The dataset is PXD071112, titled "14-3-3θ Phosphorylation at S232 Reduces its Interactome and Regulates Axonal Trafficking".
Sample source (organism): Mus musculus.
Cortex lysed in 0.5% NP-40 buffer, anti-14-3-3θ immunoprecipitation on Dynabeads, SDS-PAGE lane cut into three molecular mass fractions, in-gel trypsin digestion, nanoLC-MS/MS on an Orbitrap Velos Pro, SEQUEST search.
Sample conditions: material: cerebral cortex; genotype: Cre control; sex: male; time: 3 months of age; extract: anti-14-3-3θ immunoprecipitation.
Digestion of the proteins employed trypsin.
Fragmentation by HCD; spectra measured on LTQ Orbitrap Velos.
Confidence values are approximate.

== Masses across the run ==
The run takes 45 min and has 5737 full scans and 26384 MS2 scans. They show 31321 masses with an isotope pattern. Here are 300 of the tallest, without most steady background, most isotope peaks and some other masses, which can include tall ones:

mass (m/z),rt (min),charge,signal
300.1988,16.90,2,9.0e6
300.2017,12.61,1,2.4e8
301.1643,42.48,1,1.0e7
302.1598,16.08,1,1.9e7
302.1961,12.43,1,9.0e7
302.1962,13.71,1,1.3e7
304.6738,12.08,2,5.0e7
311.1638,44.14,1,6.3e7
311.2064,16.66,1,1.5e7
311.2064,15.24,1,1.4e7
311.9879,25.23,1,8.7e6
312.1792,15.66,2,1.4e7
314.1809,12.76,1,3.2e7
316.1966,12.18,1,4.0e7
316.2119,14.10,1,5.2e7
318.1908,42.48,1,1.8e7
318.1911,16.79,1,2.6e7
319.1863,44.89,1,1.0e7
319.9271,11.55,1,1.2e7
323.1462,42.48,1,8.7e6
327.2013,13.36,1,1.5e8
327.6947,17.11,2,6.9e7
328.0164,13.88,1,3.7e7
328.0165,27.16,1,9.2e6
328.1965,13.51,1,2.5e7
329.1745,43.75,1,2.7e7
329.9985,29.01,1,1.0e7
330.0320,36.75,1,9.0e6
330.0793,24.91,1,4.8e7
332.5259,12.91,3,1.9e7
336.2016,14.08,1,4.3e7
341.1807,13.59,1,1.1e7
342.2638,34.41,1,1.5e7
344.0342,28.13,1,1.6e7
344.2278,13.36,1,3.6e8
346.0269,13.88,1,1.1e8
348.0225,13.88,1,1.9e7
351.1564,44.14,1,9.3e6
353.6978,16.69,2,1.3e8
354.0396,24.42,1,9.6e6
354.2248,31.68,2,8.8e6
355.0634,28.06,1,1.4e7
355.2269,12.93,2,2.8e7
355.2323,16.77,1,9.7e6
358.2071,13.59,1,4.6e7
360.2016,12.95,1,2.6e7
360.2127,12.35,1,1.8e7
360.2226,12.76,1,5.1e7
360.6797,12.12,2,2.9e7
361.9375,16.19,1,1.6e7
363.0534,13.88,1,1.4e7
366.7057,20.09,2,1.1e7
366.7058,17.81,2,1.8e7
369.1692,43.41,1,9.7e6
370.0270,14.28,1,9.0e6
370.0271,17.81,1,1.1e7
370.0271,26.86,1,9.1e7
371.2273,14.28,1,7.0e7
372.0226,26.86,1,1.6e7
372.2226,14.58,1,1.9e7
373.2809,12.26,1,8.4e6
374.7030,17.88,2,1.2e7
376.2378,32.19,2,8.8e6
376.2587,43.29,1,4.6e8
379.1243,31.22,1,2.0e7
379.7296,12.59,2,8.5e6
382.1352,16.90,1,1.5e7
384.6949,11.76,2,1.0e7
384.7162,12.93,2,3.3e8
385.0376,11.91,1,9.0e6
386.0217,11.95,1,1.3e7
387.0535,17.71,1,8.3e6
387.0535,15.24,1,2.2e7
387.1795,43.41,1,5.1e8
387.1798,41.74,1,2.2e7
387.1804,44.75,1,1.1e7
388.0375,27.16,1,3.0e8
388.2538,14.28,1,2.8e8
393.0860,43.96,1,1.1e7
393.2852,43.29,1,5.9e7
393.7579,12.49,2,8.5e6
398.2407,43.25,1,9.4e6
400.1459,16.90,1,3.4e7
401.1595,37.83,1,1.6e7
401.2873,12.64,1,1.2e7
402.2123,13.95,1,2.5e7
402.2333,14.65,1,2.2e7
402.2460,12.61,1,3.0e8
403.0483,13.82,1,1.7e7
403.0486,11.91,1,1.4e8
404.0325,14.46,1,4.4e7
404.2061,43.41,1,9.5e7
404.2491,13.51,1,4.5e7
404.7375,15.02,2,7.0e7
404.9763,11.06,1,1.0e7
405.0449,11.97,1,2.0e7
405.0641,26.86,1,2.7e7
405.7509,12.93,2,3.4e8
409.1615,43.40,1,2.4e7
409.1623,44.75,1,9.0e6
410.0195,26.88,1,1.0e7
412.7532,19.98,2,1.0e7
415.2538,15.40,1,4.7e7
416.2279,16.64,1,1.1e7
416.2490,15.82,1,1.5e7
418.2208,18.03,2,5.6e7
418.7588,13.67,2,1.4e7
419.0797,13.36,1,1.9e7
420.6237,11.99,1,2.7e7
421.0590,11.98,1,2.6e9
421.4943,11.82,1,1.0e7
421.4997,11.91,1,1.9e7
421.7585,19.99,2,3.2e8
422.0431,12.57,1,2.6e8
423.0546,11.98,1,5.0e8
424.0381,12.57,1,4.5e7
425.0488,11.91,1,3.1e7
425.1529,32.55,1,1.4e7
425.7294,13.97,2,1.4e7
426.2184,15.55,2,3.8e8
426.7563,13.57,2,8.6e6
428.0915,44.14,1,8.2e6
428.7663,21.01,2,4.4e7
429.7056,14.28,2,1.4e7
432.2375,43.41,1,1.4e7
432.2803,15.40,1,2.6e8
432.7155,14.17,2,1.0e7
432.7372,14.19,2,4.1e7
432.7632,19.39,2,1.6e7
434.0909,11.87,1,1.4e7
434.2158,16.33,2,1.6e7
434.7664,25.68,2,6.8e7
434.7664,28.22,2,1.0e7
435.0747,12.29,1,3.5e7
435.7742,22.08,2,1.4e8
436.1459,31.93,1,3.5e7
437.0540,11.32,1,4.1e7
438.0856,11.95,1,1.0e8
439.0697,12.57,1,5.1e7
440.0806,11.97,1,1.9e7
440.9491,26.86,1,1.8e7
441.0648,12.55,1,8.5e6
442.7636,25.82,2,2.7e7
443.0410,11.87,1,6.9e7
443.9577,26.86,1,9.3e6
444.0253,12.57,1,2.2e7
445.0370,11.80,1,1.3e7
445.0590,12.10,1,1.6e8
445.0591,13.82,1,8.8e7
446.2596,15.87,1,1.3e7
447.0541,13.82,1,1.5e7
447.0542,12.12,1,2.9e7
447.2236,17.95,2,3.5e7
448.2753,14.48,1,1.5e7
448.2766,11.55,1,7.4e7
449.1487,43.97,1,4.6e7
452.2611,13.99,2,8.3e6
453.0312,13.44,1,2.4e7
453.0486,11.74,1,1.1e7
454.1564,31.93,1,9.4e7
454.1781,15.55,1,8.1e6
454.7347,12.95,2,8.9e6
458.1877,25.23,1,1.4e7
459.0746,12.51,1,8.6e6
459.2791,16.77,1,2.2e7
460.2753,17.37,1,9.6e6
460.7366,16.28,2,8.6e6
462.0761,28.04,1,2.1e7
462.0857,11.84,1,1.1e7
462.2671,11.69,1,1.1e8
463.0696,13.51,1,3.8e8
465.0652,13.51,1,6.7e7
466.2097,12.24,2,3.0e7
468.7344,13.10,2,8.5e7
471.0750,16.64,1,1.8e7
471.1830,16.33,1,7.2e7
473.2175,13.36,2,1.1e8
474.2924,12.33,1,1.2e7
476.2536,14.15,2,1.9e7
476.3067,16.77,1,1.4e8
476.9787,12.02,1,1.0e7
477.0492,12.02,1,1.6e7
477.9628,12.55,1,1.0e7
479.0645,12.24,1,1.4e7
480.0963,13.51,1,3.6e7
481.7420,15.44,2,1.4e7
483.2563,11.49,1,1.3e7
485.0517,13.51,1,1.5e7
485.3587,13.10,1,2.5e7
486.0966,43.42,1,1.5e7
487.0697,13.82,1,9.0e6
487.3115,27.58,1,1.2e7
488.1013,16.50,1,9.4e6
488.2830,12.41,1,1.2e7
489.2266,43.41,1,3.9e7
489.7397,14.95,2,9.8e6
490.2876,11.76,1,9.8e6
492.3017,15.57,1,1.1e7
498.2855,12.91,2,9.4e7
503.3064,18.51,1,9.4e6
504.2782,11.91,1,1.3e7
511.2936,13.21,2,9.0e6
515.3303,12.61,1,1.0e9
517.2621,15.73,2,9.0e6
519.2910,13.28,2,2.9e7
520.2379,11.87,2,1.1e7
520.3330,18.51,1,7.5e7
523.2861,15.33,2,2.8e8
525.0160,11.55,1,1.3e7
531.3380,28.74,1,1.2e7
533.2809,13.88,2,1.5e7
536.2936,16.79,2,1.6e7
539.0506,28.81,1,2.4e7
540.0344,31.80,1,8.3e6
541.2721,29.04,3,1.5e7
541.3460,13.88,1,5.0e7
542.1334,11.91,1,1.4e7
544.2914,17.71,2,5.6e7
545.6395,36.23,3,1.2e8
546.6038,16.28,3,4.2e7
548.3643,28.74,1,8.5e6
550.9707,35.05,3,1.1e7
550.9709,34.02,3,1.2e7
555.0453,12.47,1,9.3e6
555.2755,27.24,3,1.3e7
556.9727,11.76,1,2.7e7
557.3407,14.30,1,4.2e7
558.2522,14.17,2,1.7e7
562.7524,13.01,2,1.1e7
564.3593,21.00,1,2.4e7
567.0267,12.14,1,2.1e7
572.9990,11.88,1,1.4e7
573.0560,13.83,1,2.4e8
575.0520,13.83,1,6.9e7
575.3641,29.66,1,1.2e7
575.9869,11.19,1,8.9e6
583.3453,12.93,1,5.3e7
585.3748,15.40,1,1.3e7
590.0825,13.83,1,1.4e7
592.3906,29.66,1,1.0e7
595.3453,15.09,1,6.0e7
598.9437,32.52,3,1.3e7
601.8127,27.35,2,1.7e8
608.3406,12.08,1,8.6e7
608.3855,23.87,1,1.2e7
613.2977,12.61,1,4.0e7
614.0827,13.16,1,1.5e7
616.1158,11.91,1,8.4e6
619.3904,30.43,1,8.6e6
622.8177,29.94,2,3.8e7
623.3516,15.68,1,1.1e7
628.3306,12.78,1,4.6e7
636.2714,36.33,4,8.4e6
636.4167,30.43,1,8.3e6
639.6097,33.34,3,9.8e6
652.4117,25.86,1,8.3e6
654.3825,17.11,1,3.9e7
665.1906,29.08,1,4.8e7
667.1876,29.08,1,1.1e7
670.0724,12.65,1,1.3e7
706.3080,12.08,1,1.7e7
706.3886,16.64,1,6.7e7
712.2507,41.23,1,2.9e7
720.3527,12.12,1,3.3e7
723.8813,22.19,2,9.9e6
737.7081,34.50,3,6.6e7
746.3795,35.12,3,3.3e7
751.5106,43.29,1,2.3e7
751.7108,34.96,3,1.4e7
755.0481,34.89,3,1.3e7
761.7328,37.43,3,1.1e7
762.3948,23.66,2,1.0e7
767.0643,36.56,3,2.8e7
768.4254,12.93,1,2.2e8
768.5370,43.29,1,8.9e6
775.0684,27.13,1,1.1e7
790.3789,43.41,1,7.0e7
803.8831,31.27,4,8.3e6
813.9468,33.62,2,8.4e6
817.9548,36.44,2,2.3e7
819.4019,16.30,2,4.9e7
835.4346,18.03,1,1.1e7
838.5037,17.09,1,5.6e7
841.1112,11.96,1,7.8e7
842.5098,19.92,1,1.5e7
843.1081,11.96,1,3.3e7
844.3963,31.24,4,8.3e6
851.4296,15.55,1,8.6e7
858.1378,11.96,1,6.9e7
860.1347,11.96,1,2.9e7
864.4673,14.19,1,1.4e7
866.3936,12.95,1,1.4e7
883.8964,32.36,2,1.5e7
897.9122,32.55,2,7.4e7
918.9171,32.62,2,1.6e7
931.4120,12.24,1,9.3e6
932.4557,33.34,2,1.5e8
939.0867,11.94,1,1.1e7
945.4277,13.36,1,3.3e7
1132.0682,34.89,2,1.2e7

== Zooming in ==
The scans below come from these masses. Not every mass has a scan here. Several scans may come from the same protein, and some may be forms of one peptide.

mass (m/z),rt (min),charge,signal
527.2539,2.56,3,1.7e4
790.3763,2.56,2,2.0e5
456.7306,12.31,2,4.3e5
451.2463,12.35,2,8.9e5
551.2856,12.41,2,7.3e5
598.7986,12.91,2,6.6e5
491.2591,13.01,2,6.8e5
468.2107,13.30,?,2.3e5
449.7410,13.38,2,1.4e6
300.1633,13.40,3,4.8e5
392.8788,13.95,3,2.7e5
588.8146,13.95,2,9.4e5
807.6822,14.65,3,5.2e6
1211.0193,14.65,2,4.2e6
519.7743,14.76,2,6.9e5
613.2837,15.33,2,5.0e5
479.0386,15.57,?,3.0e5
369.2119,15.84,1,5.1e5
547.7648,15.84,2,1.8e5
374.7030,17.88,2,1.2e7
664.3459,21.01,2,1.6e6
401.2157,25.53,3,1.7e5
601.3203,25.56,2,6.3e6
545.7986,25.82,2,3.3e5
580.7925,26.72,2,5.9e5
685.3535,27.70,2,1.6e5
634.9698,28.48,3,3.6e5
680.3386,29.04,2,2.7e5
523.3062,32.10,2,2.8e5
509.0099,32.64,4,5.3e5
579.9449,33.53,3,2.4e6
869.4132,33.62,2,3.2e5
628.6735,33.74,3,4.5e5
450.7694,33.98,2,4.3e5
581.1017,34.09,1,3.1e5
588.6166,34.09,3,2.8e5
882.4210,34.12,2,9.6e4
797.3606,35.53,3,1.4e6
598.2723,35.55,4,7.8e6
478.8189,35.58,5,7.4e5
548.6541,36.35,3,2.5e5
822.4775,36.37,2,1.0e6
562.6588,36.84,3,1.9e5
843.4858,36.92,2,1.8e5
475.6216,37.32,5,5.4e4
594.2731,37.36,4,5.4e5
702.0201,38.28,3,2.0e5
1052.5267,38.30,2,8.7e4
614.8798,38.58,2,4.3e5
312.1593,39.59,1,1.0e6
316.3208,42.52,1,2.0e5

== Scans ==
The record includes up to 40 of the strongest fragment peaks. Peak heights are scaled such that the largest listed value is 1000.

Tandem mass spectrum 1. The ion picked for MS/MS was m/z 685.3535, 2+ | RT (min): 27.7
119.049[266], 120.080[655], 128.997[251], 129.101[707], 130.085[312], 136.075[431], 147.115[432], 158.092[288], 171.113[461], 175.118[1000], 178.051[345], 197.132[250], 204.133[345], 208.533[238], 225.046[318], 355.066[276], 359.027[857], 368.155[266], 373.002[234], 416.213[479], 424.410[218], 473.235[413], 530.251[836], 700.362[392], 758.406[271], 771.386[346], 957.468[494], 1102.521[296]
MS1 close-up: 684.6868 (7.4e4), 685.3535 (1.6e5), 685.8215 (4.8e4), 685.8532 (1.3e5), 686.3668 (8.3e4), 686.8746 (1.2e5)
Proposed peptides:
1) LGIEDAAGLGGPDGK | confident
Source protein: Voltage-gated potassium channel KCNC2 (Kcnc2, Q14B80)
Fragment matches: {"129.101": "y1-H2O", "130.085": "y1-NH3", "147.115": "y1", "171.113": "b2", "204.133": "y2", "416.213": "y4", "473.235": "y5", "530.251": "y6", "700.362": "y8", "771.386": "y9", "957.468": "y11"}

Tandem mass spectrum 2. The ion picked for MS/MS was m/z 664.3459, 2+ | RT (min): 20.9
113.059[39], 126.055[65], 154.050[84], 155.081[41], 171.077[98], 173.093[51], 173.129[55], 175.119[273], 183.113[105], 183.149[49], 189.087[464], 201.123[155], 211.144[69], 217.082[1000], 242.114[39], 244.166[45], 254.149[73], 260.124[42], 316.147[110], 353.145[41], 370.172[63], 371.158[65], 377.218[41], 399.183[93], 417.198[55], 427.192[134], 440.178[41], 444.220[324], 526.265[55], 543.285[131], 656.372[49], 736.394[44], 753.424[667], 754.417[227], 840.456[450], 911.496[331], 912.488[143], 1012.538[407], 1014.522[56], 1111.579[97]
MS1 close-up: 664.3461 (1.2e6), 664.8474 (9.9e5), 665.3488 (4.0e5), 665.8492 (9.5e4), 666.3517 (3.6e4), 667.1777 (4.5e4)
Proposed peptides:
1) SEVTASPLVGPDR | confident
Source protein: Serine/threonine-protein kinase MARK1 (Mark1, Q8VHJ5)
Fragment matches: {"155.081": "int GP", "173.093": "int TA", "173.129": "int VT-CO", "175.119": "y1", "183.113": "int VT-H2O", "183.149": "int PL-CO", "189.087": "a2", "201.123": "int VT", "211.144": "int PL", "217.082": "b2", "242.114": "int TAS-H2O", "254.149": "int VGP", "260.124": "int TAS", "316.147": "b3", "370.172": "y3-NH3", "377.218": "y7++", "399.183": "b4-H2O", "417.198": "b4", "427.192": "y4-NH3", "444.220": "y4", "526.265": "y5-NH3", "543.285": "y5", "656.372": "y6", "736.394": "y7-NH3", "753.424": "y7", "840.456": "y8", "911.496": "y9", "1012.538": "y10"}

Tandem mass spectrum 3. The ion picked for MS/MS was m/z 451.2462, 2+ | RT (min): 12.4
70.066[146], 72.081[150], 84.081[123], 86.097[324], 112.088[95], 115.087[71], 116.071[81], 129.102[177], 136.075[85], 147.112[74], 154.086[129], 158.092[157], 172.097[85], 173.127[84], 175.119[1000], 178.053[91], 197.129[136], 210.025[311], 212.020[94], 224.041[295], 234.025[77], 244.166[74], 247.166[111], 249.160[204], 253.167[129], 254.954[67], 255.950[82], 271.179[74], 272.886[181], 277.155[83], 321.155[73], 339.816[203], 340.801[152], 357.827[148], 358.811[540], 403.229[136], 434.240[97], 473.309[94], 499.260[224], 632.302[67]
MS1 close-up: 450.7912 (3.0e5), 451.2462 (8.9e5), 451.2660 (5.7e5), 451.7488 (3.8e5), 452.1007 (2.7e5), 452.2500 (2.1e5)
Proposed peptides:
1) LRNDVER | fairly confident
Source protein: Unconventional myosin-Va (Myo5a, Q99104)
Fragment matches: {"72.081": "imm(V)", "86.097": "imm(L/I)", "112.088": "imm(R-NH3)", "158.092": "y1-NH3", "175.119": "y1", "253.167": "b2-NH3", "403.229": "y3", "499.260": "b4", "632.302": "y5"}

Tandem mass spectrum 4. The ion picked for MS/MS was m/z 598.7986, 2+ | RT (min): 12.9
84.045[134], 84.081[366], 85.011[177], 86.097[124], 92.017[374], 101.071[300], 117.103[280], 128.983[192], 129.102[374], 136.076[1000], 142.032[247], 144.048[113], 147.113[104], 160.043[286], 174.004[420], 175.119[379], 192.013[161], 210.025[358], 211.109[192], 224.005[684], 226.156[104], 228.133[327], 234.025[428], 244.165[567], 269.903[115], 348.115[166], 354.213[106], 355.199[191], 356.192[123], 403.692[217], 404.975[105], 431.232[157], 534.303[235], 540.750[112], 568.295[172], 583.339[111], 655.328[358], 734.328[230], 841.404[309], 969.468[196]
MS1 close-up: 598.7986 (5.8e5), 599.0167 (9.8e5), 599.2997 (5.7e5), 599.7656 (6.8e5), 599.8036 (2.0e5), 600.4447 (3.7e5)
Proposed peptides:
1) VQQWSHQQR | confident
Source protein: Breakpoint cluster region protein (Bcr, Q6PAJ1)
Fragment matches: {"84.045": "imm(Q-NH3)", "101.071": "imm(Q)", "175.119": "y1", "211.109": "b2-NH3", "228.133": "b2", "356.192": "b3", "431.232": "y3", "540.750": "y8-NH3++", "568.295": "y4", "655.328": "y5", "841.404": "y6", "969.468": "y7"}

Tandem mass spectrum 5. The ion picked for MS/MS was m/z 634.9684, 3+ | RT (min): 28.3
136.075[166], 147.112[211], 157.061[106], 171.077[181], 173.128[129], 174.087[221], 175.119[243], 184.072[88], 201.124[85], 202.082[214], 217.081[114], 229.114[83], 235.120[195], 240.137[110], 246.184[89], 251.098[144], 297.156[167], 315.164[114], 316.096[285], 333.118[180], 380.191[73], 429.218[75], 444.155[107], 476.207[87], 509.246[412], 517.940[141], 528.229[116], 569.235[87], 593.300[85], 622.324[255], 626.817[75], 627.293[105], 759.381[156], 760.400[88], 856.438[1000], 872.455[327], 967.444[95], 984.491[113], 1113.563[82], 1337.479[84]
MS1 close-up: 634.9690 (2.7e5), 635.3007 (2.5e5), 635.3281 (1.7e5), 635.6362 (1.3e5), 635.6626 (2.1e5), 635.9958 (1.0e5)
Proposed peptides:
1) NSITSATDEQPHIGNYR | confident
Source protein: Serine/threonine-protein kinase MARK1 (Mark1, Q8VHJ5)
Fragment matches: {"136.075": "imm(Y)", "173.128": "int SI-CO", "174.087": "a2", "175.119": "y1", "184.072": "b2-H2O", "201.124": "int SI", "202.082": "b2", "217.081": "int TD", "235.120": "int PH", "297.156": "b3-H2O", "315.164": "b3", "380.191": "y6++", "509.246": "y4", "622.324": "y5", "759.381": "y6", "856.438": "y7", "984.491": "y8", "1113.563": "y9"}

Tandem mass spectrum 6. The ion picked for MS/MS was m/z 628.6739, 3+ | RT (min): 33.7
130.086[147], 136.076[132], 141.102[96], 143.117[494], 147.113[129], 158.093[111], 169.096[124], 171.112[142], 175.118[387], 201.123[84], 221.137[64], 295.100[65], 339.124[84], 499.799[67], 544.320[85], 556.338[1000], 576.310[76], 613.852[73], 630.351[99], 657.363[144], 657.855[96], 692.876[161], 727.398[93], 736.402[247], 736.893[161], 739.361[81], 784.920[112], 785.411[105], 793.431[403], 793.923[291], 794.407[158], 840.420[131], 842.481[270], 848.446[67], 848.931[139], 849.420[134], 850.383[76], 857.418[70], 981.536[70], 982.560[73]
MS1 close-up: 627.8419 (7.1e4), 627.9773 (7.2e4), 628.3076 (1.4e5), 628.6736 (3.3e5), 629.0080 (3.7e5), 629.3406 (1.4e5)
Proposed peptides:
1) GLQNSASDLRGQLQQLR | confident
Source protein: SRC kinase signaling inhibitor 1 (Srcin1, Q9QWI6)
Fragment matches: {"143.117": "a2", "158.093": "y1-NH3", "171.112": "b2", "175.118": "y1", "499.799": "y8++", "544.320": "y4", "556.338": "y9++", "613.852": "y10++", "657.363": "y11++", "692.876": "y12++", "727.398": "y13-H2O++", "736.402": "y13++", "784.920": "y14-NH3++", "793.431": "y14++", "842.481": "y7", "848.446": "y15-H2O++", "848.931": "y15-NH3++"}

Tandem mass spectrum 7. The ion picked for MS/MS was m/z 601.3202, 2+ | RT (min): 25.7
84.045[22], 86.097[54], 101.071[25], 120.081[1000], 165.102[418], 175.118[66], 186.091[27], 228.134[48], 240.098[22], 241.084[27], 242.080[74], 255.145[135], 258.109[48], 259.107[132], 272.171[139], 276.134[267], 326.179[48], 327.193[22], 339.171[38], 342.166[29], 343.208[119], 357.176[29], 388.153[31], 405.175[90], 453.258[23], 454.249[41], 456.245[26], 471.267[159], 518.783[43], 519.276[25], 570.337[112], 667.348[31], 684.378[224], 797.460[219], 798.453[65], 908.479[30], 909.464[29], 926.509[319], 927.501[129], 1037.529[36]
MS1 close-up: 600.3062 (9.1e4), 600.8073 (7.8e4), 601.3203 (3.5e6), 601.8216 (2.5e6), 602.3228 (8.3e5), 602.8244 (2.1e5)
Proposed peptides:
1) FQELNVQAPR | confident
Source protein: Leucine-rich glioma-inactivated protein 1 (Lgi1, Q9JIA1)
Fragment matches: {"84.045": "imm(E-H2O)", "86.097": "imm(L/I)", "101.071": "imm(Q)", "120.081": "imm(F)", "175.118": "y1", "228.134": "int LN", "240.098": "int QE-H2O", "255.145": "y2-NH3", "258.109": "int QE", "259.107": "b2-NH3", "272.171": "y2", "276.134": "b2", "326.179": "y3-NH3", "343.208": "y3", "357.176": "int ELN", "388.153": "b3-NH3", "405.175": "b3", "453.258": "y4-H2O", "456.245": "int ELNV", "471.267": "y4", "518.783": "y9-H2O++", "519.276": "y9-NH3++", "570.337": "y5", "667.348": "y6-NH3", "684.378": "y6", "797.460": "y7", "926.509": "y8", "1037.529": "y9-NH3"}

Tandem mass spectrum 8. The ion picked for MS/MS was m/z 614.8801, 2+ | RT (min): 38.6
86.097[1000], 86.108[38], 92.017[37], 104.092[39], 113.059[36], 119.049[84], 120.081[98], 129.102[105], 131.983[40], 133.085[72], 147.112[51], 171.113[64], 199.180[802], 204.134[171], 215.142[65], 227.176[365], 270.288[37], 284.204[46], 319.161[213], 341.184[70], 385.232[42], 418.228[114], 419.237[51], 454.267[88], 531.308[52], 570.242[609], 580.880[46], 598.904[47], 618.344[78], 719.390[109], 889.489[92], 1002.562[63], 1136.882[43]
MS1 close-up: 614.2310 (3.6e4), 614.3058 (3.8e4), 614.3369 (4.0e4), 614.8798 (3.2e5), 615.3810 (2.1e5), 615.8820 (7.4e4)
Proposed peptides:
1) LLLGLTSLVDGK | confident
Source protein: DENN domain containing 4A (Dennd4a, E9Q8V6)
Fragment matches: {"86.097": "imm(L/I)", "129.102": "y1-H2O", "147.112": "y1", "171.113": "int LG", "199.180": "a2", "204.134": "y2", "227.176": "b2", "319.161": "y3", "418.228": "y4", "531.308": "y5", "618.344": "y6", "719.390": "y7", "889.489": "y9"}

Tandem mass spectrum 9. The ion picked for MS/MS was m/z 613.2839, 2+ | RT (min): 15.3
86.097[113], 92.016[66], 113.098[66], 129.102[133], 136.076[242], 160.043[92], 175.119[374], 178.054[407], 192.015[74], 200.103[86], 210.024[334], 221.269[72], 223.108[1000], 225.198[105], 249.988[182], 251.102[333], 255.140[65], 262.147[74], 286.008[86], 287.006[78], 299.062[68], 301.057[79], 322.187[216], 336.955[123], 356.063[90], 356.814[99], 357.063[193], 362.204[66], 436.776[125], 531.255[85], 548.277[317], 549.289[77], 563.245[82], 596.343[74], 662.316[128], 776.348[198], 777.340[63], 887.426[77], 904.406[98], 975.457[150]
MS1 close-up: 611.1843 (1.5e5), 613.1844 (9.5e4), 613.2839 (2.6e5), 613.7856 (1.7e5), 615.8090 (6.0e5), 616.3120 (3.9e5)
Proposed peptides:
1) SYAQNNPEFR | confident
Source protein: Double zinc ribbon and ankyrin repeat-containing protein 1 (Dzank1, Q8C008)
Fragment matches: {"136.076": "imm(Y)", "175.119": "y1", "200.103": "int AQ", "223.108": "a2", "251.102": "b2", "322.187": "y2", "531.255": "y4-NH3", "548.277": "y4", "662.316": "y5", "904.406": "y7", "975.457": "y8"}

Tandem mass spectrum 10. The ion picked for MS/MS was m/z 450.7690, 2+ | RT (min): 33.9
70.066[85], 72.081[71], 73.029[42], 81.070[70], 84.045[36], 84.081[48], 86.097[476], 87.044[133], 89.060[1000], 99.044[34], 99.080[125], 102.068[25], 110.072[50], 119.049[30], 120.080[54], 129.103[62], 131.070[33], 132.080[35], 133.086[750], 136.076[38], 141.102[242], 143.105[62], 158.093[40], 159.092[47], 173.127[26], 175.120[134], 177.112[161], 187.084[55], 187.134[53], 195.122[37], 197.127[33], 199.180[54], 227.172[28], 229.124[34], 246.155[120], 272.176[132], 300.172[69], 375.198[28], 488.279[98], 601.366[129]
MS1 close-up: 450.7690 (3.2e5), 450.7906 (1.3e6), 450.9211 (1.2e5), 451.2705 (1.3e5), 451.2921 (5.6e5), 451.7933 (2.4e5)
Proposed peptides:
1) LWIIEAR | confident
Source protein: Ras/Rap GTPase-activating protein SynGAP (Syngap1, F6SEU4)
Fragment matches: {"84.045": "imm(E-H2O)", "86.097": "imm(L/I)", "158.093": "y1-NH3", "159.092": "imm(W)", "175.120": "y1", "246.155": "y2", "272.176": "a2", "300.172": "b2", "375.198": "y3", "488.279": "y4", "601.366": "y5"}

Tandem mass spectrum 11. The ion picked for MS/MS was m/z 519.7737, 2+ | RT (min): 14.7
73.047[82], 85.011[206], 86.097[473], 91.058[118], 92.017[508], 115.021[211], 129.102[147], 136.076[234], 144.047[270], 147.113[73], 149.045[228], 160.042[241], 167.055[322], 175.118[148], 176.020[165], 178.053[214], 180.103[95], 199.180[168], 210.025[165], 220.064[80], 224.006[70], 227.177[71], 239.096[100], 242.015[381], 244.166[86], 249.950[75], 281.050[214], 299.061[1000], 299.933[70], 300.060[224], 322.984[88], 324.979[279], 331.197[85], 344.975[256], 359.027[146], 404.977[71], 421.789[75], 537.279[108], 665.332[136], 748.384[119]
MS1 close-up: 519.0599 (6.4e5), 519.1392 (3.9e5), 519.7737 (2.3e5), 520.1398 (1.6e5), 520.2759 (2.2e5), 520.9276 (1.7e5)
Proposed peptides:
1) ILM(ox)QYQAR | confident
Source protein: Ras/Rap GTPase-activating protein SynGAP (Syngap1, F6SEU4)
Fragment matches: {"86.097": "imm(L/I)", "136.076": "imm(Y)", "175.118": "y1", "199.180": "a2", "227.177": "b2", "537.279": "y4", "665.332": "b5"}

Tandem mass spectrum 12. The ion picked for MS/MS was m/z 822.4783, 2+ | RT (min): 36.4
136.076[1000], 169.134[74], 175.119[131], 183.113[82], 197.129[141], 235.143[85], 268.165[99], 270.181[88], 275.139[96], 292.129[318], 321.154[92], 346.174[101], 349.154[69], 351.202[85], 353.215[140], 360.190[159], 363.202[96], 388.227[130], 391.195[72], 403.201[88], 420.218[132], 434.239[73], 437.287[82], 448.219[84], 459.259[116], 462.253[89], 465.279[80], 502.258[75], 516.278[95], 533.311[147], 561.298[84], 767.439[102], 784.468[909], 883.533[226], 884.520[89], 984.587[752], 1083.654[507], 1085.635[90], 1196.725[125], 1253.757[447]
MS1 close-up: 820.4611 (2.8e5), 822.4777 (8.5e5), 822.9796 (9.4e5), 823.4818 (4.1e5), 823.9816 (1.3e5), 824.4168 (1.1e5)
Proposed peptides:
1) AGYVGLVTVPVATLAGR | confident
Source protein: Ras/Rap GTPase-activating protein SynGAP (Syngap1, F6SEU4)
Fragment matches: {"136.076": "imm(Y)", "169.134": "int VP-CO", "175.119": "y1", "197.129": "int VP", "268.165": "int PVA", "270.181": "int VGL", "292.129": "b3", "363.202": "a4", "391.195": "b4", "448.219": "b5", "533.311": "a6", "561.298": "b6", "767.439": "y8-NH3", "784.468": "y8", "883.533": "y9", "984.587": "y10", "1083.654": "y11", "1196.725": "y12", "1253.757": "y13"}

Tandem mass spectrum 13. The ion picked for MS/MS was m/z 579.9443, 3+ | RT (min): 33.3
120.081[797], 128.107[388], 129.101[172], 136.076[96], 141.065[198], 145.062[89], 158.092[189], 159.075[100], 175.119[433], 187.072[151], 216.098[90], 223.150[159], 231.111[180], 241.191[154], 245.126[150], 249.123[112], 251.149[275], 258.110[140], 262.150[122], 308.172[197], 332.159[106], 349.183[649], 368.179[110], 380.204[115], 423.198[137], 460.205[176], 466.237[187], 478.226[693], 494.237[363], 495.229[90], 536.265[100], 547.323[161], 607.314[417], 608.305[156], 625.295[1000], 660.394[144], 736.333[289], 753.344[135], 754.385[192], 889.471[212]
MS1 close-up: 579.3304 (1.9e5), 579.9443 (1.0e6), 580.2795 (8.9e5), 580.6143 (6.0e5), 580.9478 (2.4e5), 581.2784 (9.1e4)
Proposed peptides:
1) ADAVHLFSGSQFESSR | confident
Source protein: Disintegrin and metalloproteinase domain-containing protein 22 (Adam22, Q9R1V6)
Fragment matches: {"120.081": "imm(F)", "145.062": "int SG", "158.092": "y1-NH3", "159.075": "a2", "175.119": "y1", "187.072": "b2", "216.098": "int SQ", "245.126": "y2-NH3", "251.149": "int HL", "258.110": "b3", "262.150": "y2", "308.172": "int AVH", "332.159": "y3-NH3", "349.183": "y3", "368.179": "y6-H2O++", "423.198": "int DAVH", "466.237": "a5", "478.226": "y4", "494.237": "b5", "607.314": "b6", "625.295": "y5", "736.333": "y6-NH3", "753.344": "y6", "754.385": "b7"}

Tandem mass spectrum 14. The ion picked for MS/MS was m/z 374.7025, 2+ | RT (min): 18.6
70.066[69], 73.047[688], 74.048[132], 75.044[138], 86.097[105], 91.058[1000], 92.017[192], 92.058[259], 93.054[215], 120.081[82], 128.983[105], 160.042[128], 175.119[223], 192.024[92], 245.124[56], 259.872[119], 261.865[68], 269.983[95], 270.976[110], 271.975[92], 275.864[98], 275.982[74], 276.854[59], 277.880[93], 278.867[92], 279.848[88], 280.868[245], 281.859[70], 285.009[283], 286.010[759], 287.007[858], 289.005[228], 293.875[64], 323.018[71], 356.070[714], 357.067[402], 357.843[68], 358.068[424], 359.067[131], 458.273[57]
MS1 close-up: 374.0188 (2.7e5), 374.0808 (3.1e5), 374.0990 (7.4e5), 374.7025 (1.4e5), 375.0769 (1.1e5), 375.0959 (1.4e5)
Proposed peptides: no reliable match

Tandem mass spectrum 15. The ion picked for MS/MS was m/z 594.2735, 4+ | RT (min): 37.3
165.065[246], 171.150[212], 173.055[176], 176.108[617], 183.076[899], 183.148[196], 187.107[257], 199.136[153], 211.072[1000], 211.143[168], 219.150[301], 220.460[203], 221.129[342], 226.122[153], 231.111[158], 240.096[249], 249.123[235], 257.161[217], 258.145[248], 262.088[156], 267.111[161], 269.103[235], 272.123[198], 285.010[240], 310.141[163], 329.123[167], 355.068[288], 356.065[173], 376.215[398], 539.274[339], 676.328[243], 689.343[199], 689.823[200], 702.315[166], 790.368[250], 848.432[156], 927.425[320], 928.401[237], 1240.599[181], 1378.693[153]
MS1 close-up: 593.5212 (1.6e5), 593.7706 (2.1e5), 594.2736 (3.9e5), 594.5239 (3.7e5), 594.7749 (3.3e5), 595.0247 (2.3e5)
Proposed peptides:
1) GDVFTC(cam)SVMHEALHNHYTQK | fairly confident
Fragment matches: {"173.055": "b2", "226.122": "y5+++", "257.161": "y2-H2O", "258.145": "y2-NH3", "272.123": "b3", "376.215": "y3", "539.274": "y4", "676.328": "y5", "689.343": "y11++", "790.368": "y6", "927.425": "y7", "1240.599": "y10"}

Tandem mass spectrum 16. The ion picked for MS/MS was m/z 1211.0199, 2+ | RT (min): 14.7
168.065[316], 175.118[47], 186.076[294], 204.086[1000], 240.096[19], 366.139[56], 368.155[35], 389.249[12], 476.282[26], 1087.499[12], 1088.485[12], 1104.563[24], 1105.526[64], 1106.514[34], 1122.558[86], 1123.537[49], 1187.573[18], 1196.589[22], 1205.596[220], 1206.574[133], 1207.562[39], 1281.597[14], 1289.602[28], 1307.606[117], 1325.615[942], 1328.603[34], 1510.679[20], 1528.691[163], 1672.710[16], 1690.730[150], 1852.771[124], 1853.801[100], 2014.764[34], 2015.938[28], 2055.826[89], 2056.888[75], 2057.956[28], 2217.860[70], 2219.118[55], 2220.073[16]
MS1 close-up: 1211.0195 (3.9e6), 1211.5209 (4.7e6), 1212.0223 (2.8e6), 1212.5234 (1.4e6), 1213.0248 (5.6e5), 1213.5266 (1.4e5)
Proposed peptides:
1) EQQFN(HexNAc4Hex3)STIR | fairly confident
Fragment matches: {"168.065": "ox HexNAc-2H2O", "175.118": "y1", "186.076": "ox HexNAc-H2O", "204.086": "ox HexNAc", "240.096": "b2-H2O", "366.139": "ox HexHexNAc", "368.155": "b3-H2O", "389.249": "y3", "476.282": "y4", "1122.558": "Y0", "1325.615": "Y1", "1528.691": "Y2"}

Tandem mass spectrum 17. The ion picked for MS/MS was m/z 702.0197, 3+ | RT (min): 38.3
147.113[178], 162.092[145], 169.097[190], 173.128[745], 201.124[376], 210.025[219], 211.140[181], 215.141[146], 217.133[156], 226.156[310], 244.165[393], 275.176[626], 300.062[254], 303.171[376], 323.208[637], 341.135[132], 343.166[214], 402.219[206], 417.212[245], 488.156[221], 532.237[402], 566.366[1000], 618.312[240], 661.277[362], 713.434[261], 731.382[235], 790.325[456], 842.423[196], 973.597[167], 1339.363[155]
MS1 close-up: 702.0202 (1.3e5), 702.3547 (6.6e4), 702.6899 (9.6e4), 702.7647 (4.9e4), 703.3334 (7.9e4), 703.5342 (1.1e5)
Proposed peptides:
1) (+26)-YLNDEELITQQLNDLEK | fairly confident
Source protein: SRC kinase signaling inhibitor 1 (Srcin1, Q9QWI6)
Fragment matches: {"147.113": "y1", "162.092": "a1", "275.176": "a2", "303.171": "b2", "417.212": "b3", "532.237": "b4", "618.312": "y5", "661.277": "b5", "731.382": "y6", "790.325": "b6", "842.423": "y7-NH3"}

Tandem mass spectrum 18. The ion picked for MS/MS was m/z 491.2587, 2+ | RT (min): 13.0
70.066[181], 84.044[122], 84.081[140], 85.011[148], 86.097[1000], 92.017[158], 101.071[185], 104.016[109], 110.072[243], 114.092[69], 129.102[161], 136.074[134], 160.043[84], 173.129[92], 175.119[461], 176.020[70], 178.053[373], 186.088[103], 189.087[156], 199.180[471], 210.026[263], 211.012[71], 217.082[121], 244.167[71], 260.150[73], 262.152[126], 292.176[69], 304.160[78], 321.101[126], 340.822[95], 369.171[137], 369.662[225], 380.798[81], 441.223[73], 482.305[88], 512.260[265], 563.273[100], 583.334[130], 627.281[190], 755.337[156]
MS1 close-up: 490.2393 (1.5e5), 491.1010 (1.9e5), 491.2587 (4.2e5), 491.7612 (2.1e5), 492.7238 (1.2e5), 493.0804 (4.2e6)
Proposed peptides:
1) LLQDAHER | confident
Source protein: Microtubule-associated serine/threonine-protein kinase 3 (Mast3, Q3U214) (or a close relative)
Fragment matches: {"84.044": "imm(E-H2O)", "86.097": "imm(L/I)", "101.071": "imm(Q)", "110.072": "imm(H)", "175.119": "y1", "199.180": "a2", "304.160": "y2", "369.171": "y6-H2O++", "369.662": "y6-NH3++", "441.223": "y3", "512.260": "y4", "627.281": "y5", "755.337": "y6"}

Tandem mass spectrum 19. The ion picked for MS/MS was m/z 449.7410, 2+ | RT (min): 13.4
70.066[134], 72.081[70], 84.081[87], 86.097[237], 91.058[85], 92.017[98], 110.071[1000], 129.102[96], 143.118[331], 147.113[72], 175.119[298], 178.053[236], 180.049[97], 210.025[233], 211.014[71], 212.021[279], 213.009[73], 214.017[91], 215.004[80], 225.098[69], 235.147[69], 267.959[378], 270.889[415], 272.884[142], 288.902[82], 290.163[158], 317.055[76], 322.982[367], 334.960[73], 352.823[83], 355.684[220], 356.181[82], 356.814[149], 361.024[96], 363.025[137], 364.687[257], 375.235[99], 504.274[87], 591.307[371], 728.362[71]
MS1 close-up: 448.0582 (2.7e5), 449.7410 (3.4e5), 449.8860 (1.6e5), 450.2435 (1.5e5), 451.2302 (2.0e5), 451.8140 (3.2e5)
Proposed peptides:
1) GIHSESLR | confident
Source protein: Huntingtin-associated protein 1 (Hap1, O35668)
Fragment matches: {"86.097": "imm(L/I)", "110.071": "imm(H)", "143.118": "a2", "175.119": "y1", "225.098": "int HS", "290.163": "b3-H2O", "355.684": "y6-H2O++", "356.181": "y6-NH3++", "364.687": "y6++", "375.235": "y3", "504.274": "y4", "591.307": "y5", "728.362": "y6"}

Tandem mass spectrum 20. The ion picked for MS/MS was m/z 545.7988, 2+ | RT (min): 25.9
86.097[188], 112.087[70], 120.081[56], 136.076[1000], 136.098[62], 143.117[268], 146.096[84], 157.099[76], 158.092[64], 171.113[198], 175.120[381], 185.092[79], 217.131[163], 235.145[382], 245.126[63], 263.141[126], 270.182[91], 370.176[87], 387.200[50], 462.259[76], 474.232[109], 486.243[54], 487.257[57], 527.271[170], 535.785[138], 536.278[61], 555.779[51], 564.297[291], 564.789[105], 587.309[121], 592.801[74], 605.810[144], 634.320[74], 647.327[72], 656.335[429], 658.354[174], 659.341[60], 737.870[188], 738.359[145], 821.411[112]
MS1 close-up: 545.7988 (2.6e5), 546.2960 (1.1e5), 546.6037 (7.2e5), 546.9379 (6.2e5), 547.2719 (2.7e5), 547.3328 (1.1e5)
Proposed peptides:
1) GIVYAISPDR | confident
Source protein: Serine/threonine-protein kinase DCLK1 (Dclk1, Q9JLM8)
Fragment matches: {"86.097": "imm(L/I)", "112.087": "imm(R-NH3)", "136.076": "imm(Y)", "143.117": "a2", "157.099": "int SP-CO", "158.092": "y1-NH3", "171.113": "b2", "175.120": "y1", "185.092": "int SP", "235.145": "int VY-CO", "263.141": "int VY", "270.182": "b3", "370.176": "y3-NH3", "387.200": "y3", "474.232": "y4", "587.309": "y5", "658.354": "y6", "821.411": "y7"}

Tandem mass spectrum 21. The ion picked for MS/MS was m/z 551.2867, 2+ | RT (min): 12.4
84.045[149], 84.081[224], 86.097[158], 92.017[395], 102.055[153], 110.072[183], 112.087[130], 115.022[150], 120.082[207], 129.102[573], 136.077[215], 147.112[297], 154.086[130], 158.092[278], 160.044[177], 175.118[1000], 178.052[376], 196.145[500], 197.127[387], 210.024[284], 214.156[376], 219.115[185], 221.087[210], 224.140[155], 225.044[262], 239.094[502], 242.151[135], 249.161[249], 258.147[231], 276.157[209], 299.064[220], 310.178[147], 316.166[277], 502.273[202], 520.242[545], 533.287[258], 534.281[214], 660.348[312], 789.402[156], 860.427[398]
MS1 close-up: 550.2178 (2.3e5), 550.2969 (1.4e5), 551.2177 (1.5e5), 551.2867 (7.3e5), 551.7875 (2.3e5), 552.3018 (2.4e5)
Proposed peptides:
1) QLAEGTAQQR | leaning
Source protein: Plectin (Plec, Q9QXS1), if the peptide is right
Fragment matches: {"84.045": "imm(E-H2O)", "86.097": "imm(L/I)", "102.055": "imm(E)", "112.087": "imm(R-NH3)", "158.092": "y1-NH3", "175.118": "y1", "214.156": "a2", "224.140": "b2-H2O", "242.151": "b2", "502.273": "y4", "660.348": "y6", "789.402": "y7", "860.427": "y8"}

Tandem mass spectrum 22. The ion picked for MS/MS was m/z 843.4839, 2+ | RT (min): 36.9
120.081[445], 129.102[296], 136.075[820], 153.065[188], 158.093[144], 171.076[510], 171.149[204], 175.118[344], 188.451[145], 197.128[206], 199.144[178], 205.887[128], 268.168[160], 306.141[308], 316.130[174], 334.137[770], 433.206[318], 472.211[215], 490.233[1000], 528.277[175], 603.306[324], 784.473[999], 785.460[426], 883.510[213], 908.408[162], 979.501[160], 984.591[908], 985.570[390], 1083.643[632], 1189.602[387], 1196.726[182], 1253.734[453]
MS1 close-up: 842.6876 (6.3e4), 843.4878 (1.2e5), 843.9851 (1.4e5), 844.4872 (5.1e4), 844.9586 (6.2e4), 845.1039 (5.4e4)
Compared with scan 12, this peptide measures about 42.01 Da heavier. Recurring here: scan 12's y1, y8, y10, y11, y12 and y13. Moved by the same mass: scan 12's b3 to 334.137, b4 to 433.206, b5 to 490.233, b6 to 603.306.
Proposed peptides:
1) (ac)-AGYVGLVTVPVATLAGR | fairly confident
Source protein: Ras/Rap GTPase-activating protein SynGAP (Syngap1, F6SEU4)
Fragment matches: {"136.075": "imm(Y)", "153.065": "b2-H2O", "158.093": "y1-NH3", "171.076": "b2", "175.118": "y1", "197.128": "int VP", "306.141": "a3", "316.130": "b3-H2O", "334.137": "b3", "433.206": "b4", "472.211": "b5-H2O", "490.233": "b5", "603.306": "b6", "784.473": "y8", "984.591": "y10", "1083.643": "y11", "1196.726": "y12", "1253.734": "y13"}

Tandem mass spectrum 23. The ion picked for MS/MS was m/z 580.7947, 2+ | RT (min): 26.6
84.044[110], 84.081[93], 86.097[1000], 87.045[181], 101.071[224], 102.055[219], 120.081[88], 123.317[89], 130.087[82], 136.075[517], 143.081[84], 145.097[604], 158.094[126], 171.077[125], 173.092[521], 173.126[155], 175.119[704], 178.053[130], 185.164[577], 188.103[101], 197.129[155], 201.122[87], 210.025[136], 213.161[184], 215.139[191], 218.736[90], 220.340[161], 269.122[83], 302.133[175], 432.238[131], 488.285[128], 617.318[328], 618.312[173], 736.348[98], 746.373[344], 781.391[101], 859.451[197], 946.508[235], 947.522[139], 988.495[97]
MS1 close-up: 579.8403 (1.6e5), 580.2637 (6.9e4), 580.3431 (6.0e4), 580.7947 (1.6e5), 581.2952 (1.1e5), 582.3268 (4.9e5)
Proposed peptides:
1) TAELEEALER | confident
Source protein: Liprin-alpha-3 (Ppfia3, P60469)
Fragment matches: {"84.044": "imm(E-H2O)", "86.097": "imm(L/I)", "102.055": "imm(E)", "145.097": "a2", "158.094": "y1-NH3", "173.092": "b2", "175.119": "y1", "302.133": "b3", "488.285": "y4", "617.318": "y5", "746.373": "y6", "859.451": "y7", "988.495": "y8"}

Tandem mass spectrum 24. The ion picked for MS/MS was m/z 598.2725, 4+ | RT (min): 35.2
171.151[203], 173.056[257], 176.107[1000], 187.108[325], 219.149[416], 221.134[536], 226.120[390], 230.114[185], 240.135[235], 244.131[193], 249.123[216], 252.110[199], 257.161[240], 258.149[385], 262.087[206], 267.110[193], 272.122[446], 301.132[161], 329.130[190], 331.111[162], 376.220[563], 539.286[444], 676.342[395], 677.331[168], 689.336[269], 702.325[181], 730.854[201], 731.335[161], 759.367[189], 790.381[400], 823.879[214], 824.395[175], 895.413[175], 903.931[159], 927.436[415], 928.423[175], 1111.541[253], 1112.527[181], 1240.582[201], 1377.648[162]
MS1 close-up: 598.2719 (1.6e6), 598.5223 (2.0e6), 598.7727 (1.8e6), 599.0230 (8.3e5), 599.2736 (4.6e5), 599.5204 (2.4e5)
Relative to scan 15, the neutral mass is about 16.00 Da heavier. The peaks in common include that scan's b3, y3, y4, y5, y5+++, y6, y7 and y11++.
Proposed peptides:
1) GDVFTC(cam)SVM(ox)HEALHNHYTQK | fairly confident
Fragment matches: {"173.056": "b2", "226.120": "y5+++", "244.131": "a3", "257.161": "y2-H2O", "258.149": "y2-NH3", "272.122": "b3", "376.220": "y3", "539.286": "y4", "676.342": "y5", "689.336": "y11++", "790.381": "y6", "927.436": "y7", "1377.648": "y11"}

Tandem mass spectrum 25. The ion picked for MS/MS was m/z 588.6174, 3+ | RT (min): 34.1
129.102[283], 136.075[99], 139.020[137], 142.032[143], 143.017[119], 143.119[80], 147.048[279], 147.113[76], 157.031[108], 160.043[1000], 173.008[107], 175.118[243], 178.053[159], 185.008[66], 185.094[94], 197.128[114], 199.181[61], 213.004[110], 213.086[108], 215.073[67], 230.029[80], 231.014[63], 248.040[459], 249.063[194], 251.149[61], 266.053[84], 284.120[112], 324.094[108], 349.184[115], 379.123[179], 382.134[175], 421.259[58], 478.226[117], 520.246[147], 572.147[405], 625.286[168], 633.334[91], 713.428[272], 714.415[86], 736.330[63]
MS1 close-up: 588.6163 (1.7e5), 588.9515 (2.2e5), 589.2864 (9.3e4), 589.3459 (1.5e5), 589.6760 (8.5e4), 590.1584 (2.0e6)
Relative to scan 13, this peptide measures about 26.02 Da heavier. Shared peaks include that scan's y1, y3, y4 and y5. Moved by the same mass: that scan's b2 to 213.086, b5 to 520.246, b6 to 633.334.
Proposed peptides:
1) (+26)-ADAVHLFSGSQFESSR | fairly confident
Source protein: Disintegrin and metalloproteinase domain-containing protein 22 (Adam22, Q9R1V6)
Fragment matches: {"175.118": "y1", "185.094": "a2", "213.086": "b2", "284.120": "b3", "349.184": "y3", "478.226": "y4", "520.246": "b5", "625.286": "y5", "633.334": "b6", "736.330": "y6-NH3"}

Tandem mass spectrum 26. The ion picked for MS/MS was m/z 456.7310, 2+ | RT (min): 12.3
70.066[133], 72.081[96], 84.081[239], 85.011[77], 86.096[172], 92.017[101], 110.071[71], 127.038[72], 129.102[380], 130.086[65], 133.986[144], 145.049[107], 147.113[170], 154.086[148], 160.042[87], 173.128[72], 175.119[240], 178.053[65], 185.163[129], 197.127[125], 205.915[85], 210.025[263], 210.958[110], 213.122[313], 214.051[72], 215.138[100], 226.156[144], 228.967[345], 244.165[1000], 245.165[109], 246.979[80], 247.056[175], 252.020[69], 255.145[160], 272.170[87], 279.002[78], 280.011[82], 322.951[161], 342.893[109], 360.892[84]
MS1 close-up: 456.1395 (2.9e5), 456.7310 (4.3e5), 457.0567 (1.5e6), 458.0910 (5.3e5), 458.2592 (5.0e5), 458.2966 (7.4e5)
Proposed peptides:
1) ELEAASHR | tentative
Source protein: Double zinc ribbon and ankyrin repeat-containing protein 1 (Dzank1, Q8C008), if the peptide is right
Fragment matches: {"86.096": "imm(L/I)", "110.071": "imm(H)", "175.119": "y1", "215.138": "a2"}

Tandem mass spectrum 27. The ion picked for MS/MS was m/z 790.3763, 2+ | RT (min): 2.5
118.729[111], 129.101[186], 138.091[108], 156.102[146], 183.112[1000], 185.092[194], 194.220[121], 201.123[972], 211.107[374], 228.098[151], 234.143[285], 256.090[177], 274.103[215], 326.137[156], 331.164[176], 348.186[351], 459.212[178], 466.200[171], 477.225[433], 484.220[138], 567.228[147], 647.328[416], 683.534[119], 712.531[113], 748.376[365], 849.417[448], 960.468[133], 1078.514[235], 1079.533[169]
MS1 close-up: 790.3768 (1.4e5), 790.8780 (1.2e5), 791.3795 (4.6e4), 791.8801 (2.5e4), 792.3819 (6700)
Proposed peptides:
1) EVDGTTQTTGIENSK | fairly confident
Fragment matches: {"129.101": "y1-H2O", "201.123": "a2", "211.107": "b2-H2O", "234.143": "y2", "326.137": "b3-H2O", "331.164": "y3-NH3", "348.186": "y3", "459.212": "y4-H2O", "477.225": "y4", "647.328": "y6", "748.376": "y7", "849.417": "y8", "960.468": "y9-NH3", "1078.514": "y10"}

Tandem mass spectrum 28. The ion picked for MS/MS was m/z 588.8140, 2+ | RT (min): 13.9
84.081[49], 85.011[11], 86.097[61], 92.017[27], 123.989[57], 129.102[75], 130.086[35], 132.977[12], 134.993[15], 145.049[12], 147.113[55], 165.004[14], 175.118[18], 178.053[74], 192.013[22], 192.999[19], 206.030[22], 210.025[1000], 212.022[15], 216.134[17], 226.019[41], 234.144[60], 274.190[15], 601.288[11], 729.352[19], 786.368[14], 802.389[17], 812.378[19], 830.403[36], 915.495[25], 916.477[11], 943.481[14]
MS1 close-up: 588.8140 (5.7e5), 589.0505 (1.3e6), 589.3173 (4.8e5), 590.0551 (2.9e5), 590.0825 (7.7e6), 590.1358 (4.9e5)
Proposed peptides:
1) DSLREQTLSK | confident
Source protein: IQ motif and SEC7 domain-containing protein 1 (Iqsec1, Q8R0S2)
Fragment matches: {"84.081": "imm(K-NH3)", "86.097": "imm(L/I)", "129.102": "y1-H2O", "130.086": "y1-NH3", "147.113": "y1", "216.134": "y2-H2O", "234.144": "y2", "601.288": "b5", "729.352": "b6", "830.403": "b7", "943.481": "b8"}

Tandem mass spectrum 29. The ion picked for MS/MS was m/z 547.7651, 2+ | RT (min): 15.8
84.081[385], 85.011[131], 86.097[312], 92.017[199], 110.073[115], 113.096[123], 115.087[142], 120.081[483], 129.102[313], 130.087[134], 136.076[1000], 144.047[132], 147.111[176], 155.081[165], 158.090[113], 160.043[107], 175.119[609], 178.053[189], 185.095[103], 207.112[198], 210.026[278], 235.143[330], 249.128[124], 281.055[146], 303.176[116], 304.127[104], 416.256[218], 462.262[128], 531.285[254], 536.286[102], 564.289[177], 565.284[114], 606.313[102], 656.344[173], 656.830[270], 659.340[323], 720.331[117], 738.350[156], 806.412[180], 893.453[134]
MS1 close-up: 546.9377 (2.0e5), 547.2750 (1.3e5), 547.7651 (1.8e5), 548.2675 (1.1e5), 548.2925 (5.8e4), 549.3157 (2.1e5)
Proposed peptides:
1) GGSSFQDIQR | confident
Source protein: Leucine-rich glioma-inactivated protein 1 (Lgi1, Q9JIA1)
Fragment matches: {"86.097": "imm(L/I)", "120.081": "imm(F)", "158.090": "y1-NH3", "175.119": "y1", "303.176": "y2", "416.256": "y3", "531.285": "y4", "659.340": "y5", "806.412": "y6", "893.453": "y7"}

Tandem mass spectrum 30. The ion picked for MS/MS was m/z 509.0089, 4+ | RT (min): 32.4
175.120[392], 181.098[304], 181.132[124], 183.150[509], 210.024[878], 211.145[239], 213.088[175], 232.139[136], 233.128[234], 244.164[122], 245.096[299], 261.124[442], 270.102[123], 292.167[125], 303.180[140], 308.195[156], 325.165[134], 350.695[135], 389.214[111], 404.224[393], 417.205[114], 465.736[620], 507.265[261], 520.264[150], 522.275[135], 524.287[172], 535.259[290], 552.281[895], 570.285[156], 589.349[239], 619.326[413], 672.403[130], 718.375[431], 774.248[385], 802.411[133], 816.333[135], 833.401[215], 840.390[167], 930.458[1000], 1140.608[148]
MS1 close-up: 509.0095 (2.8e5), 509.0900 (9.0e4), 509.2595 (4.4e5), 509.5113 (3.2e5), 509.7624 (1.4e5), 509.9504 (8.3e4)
Proposed peptides:
1) KYPYPM(ox)PPLPDEGKTAGR | confident
Source protein: Disintegrin and metalloproteinase domain-containing protein 22 (Adam22, Q9R1V6)
Fragment matches: {"175.120": "y1", "183.150": "int PL-CO", "211.145": "int PL", "213.088": "int PD", "232.139": "y2", "233.128": "int YP-CO", "245.096": "int PM(ox)", "261.124": "int YP", "292.167": "b2", "303.180": "y3", "308.195": "int PPL", "325.165": "b5++", "350.695": "y7-H2O++", "389.214": "b3", "404.224": "y4", "417.205": "y8++", "465.736": "y9++", "522.275": "y10++", "524.287": "a4", "535.259": "b4-NH3", "552.281": "b4", "589.349": "y6", "619.326": "y12++", "718.375": "y7", "833.401": "y8", "930.458": "y9", "1140.608": "y11"}

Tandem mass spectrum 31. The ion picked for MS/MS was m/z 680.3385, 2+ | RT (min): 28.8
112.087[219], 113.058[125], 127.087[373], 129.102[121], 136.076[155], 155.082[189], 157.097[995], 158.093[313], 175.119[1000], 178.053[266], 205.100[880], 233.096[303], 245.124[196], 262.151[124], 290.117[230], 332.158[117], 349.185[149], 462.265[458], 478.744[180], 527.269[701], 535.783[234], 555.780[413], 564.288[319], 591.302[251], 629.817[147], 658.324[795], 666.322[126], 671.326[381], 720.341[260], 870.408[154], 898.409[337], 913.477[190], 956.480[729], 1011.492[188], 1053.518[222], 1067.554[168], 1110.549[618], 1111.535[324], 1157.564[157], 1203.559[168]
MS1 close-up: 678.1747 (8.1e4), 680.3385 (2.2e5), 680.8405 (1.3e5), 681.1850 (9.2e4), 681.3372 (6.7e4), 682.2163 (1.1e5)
Proposed peptides:
1) TMGPPREELSSR | confident
Fragment matches: {"112.087": "imm(R-NH3)", "127.087": "int GP-CO", "155.082": "int GP", "158.093": "y1-NH3", "175.119": "y1", "205.100": "a2", "233.096": "b2", "245.124": "y2-NH3", "262.151": "y2", "290.117": "b3", "332.158": "y3-NH3", "349.185": "y3", "462.265": "y4", "478.744": "y8-NH3++", "527.269": "y9-NH3++", "535.783": "y9++", "555.780": "y10-NH3++", "564.288": "y10++", "591.302": "y5", "629.817": "y11++", "671.326": "prec-H2O++", "720.341": "y6", "870.408": "a8", "898.409": "b8", "956.480": "y8-NH3", "1011.492": "b9", "1053.518": "y9-NH3", "1110.549": "y10-NH3"}

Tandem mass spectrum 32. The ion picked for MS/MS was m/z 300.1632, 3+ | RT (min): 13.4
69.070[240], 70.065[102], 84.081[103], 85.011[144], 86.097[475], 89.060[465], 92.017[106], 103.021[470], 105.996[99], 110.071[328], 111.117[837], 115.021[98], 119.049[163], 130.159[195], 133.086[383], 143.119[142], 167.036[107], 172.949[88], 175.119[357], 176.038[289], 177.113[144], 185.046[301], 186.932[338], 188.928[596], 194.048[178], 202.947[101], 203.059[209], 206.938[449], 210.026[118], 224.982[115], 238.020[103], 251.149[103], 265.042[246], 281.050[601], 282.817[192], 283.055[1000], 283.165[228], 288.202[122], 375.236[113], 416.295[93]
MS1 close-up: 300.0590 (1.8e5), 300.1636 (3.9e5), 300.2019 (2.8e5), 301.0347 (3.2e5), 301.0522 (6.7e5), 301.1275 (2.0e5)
Proposed peptides:
1) GIHSESLR | fairly confident
Source protein: Huntingtin-associated protein 1 (Hap1, O35668)
Fragment matches: {"86.097": "imm(L/I)", "110.071": "imm(H)", "143.119": "a2", "175.119": "y1", "288.202": "y2", "375.236": "y3"}

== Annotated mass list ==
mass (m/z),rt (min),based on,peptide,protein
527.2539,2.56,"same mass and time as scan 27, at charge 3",EVDGTTQTTGIENSK,-
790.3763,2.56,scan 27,EVDGTTQTTGIENSK,-
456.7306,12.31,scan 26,ELEAASHR (uncertain),"Dzank1, if the peptide is right"
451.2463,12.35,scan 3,LRNDVER,Myo5a
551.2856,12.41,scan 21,QLAEGTAQQR (uncertain),"Plec, if the peptide is right"
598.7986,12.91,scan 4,VQQWSHQQR,Bcr
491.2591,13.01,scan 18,LLQDAHER,Mast3 (or a close relative)
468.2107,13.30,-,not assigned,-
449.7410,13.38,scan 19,GIHSESLR,Hap1
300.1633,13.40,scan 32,GIHSESLR,Hap1
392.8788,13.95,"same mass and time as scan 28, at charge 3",DSLREQTLSK,Iqsec1
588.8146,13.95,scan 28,DSLREQTLSK,Iqsec1
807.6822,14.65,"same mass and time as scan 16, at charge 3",EQQFN(HexNAc4Hex3)STIR,-
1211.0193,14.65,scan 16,EQQFN(HexNAc4Hex3)STIR,-
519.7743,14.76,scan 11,ILM(ox)QYQAR,Syngap1
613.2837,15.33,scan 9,SYAQNNPEFR,Dzank1
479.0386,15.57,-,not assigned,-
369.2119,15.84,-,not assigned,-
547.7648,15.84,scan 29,GGSSFQDIQR,Lgi1
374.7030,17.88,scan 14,not assigned,-
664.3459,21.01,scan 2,SEVTASPLVGPDR,Mark1
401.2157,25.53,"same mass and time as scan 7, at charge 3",FQELNVQAPR,Lgi1
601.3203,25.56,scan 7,FQELNVQAPR,Lgi1
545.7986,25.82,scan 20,GIVYAISPDR,Dclk1
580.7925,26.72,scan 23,TAELEEALER,Ppfia3
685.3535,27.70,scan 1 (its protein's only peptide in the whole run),LGIEDAAGLGGPDGK,Kcnc2 (rests on one peptide)
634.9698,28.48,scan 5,NSITSATDEQPHIGNYR,Mark1
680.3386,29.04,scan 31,TMGPPREELSSR,-
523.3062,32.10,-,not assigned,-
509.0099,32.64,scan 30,KYPYPM(ox)PPLPDEGKTAGR,Adam22
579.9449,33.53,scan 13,ADAVHLFSGSQFESSR,Adam22
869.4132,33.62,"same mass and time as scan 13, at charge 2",ADAVHLFSGSQFESSR,Adam22
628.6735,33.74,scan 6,GLQNSASDLRGQLQQLR,Srcin1
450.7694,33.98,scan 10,LWIIEAR,Syngap1
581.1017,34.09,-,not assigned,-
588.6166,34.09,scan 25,(+26)-ADAVHLFSGSQFESSR,Adam22
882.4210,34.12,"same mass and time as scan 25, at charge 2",(+26)-ADAVHLFSGSQFESSR,Adam22
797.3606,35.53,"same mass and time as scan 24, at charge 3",GDVFTC(cam)SVM(ox)HEALHNHYTQK,-
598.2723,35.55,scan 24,GDVFTC(cam)SVM(ox)HEALHNHYTQK,-
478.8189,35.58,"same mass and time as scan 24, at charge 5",GDVFTC(cam)SVM(ox)HEALHNHYTQK,-
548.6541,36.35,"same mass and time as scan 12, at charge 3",AGYVGLVTVPVATLAGR,Syngap1
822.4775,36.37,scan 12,AGYVGLVTVPVATLAGR,Syngap1
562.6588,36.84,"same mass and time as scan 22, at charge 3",(ac)-AGYVGLVTVPVATLAGR,Syngap1
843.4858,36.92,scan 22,(ac)-AGYVGLVTVPVATLAGR,Syngap1
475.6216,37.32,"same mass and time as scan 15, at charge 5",GDVFTC(cam)SVMHEALHNHYTQK,-
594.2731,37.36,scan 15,GDVFTC(cam)SVMHEALHNHYTQK,-
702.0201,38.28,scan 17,(+26)-YLNDEELITQQLNDLEK,Srcin1
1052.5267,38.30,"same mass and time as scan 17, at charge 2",(+26)-YLNDEELITQQLNDLEK,Srcin1
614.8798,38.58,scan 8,LLLGLTSLVDGK,Dennd4a
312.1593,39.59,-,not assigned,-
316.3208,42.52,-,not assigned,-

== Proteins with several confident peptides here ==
- Scans 2 and 5: 2 peptides of Serine/threonine-protein kinase MARK1 (Mark1, Q8VHJ5). These scans cover residues 45-61 and 470-482 of its 795 residues.
- Scans 6 and 17: 2 peptides of SRC kinase signaling inhibitor 1 (Srcin1, Q9QWI6). These scans cover residues 723-739 and 789-805 of its 1250 residues.
- Scans 7 and 29: 2 peptides of Leucine-rich glioma-inactivated protein 1 (Lgi1, Q9JIA1). These scans cover residues 461-470 and 514-523 of its 557 residues.
- Scans 10, 11, 12 and 22: 3 peptides of Ras/Rap GTPase-activating protein SynGAP (Syngap1, F6SEU4). These scans cover residues 266-272, 340-356 and 1230-1237 of its 1340 residues.
- Scans 13, 25 and 30: 2 peptides of Disintegrin and metalloproteinase domain-containing protein 22 (Adam22, Q9R1V6). These scans cover residues 322-337 and 877-894 of its 904 residues.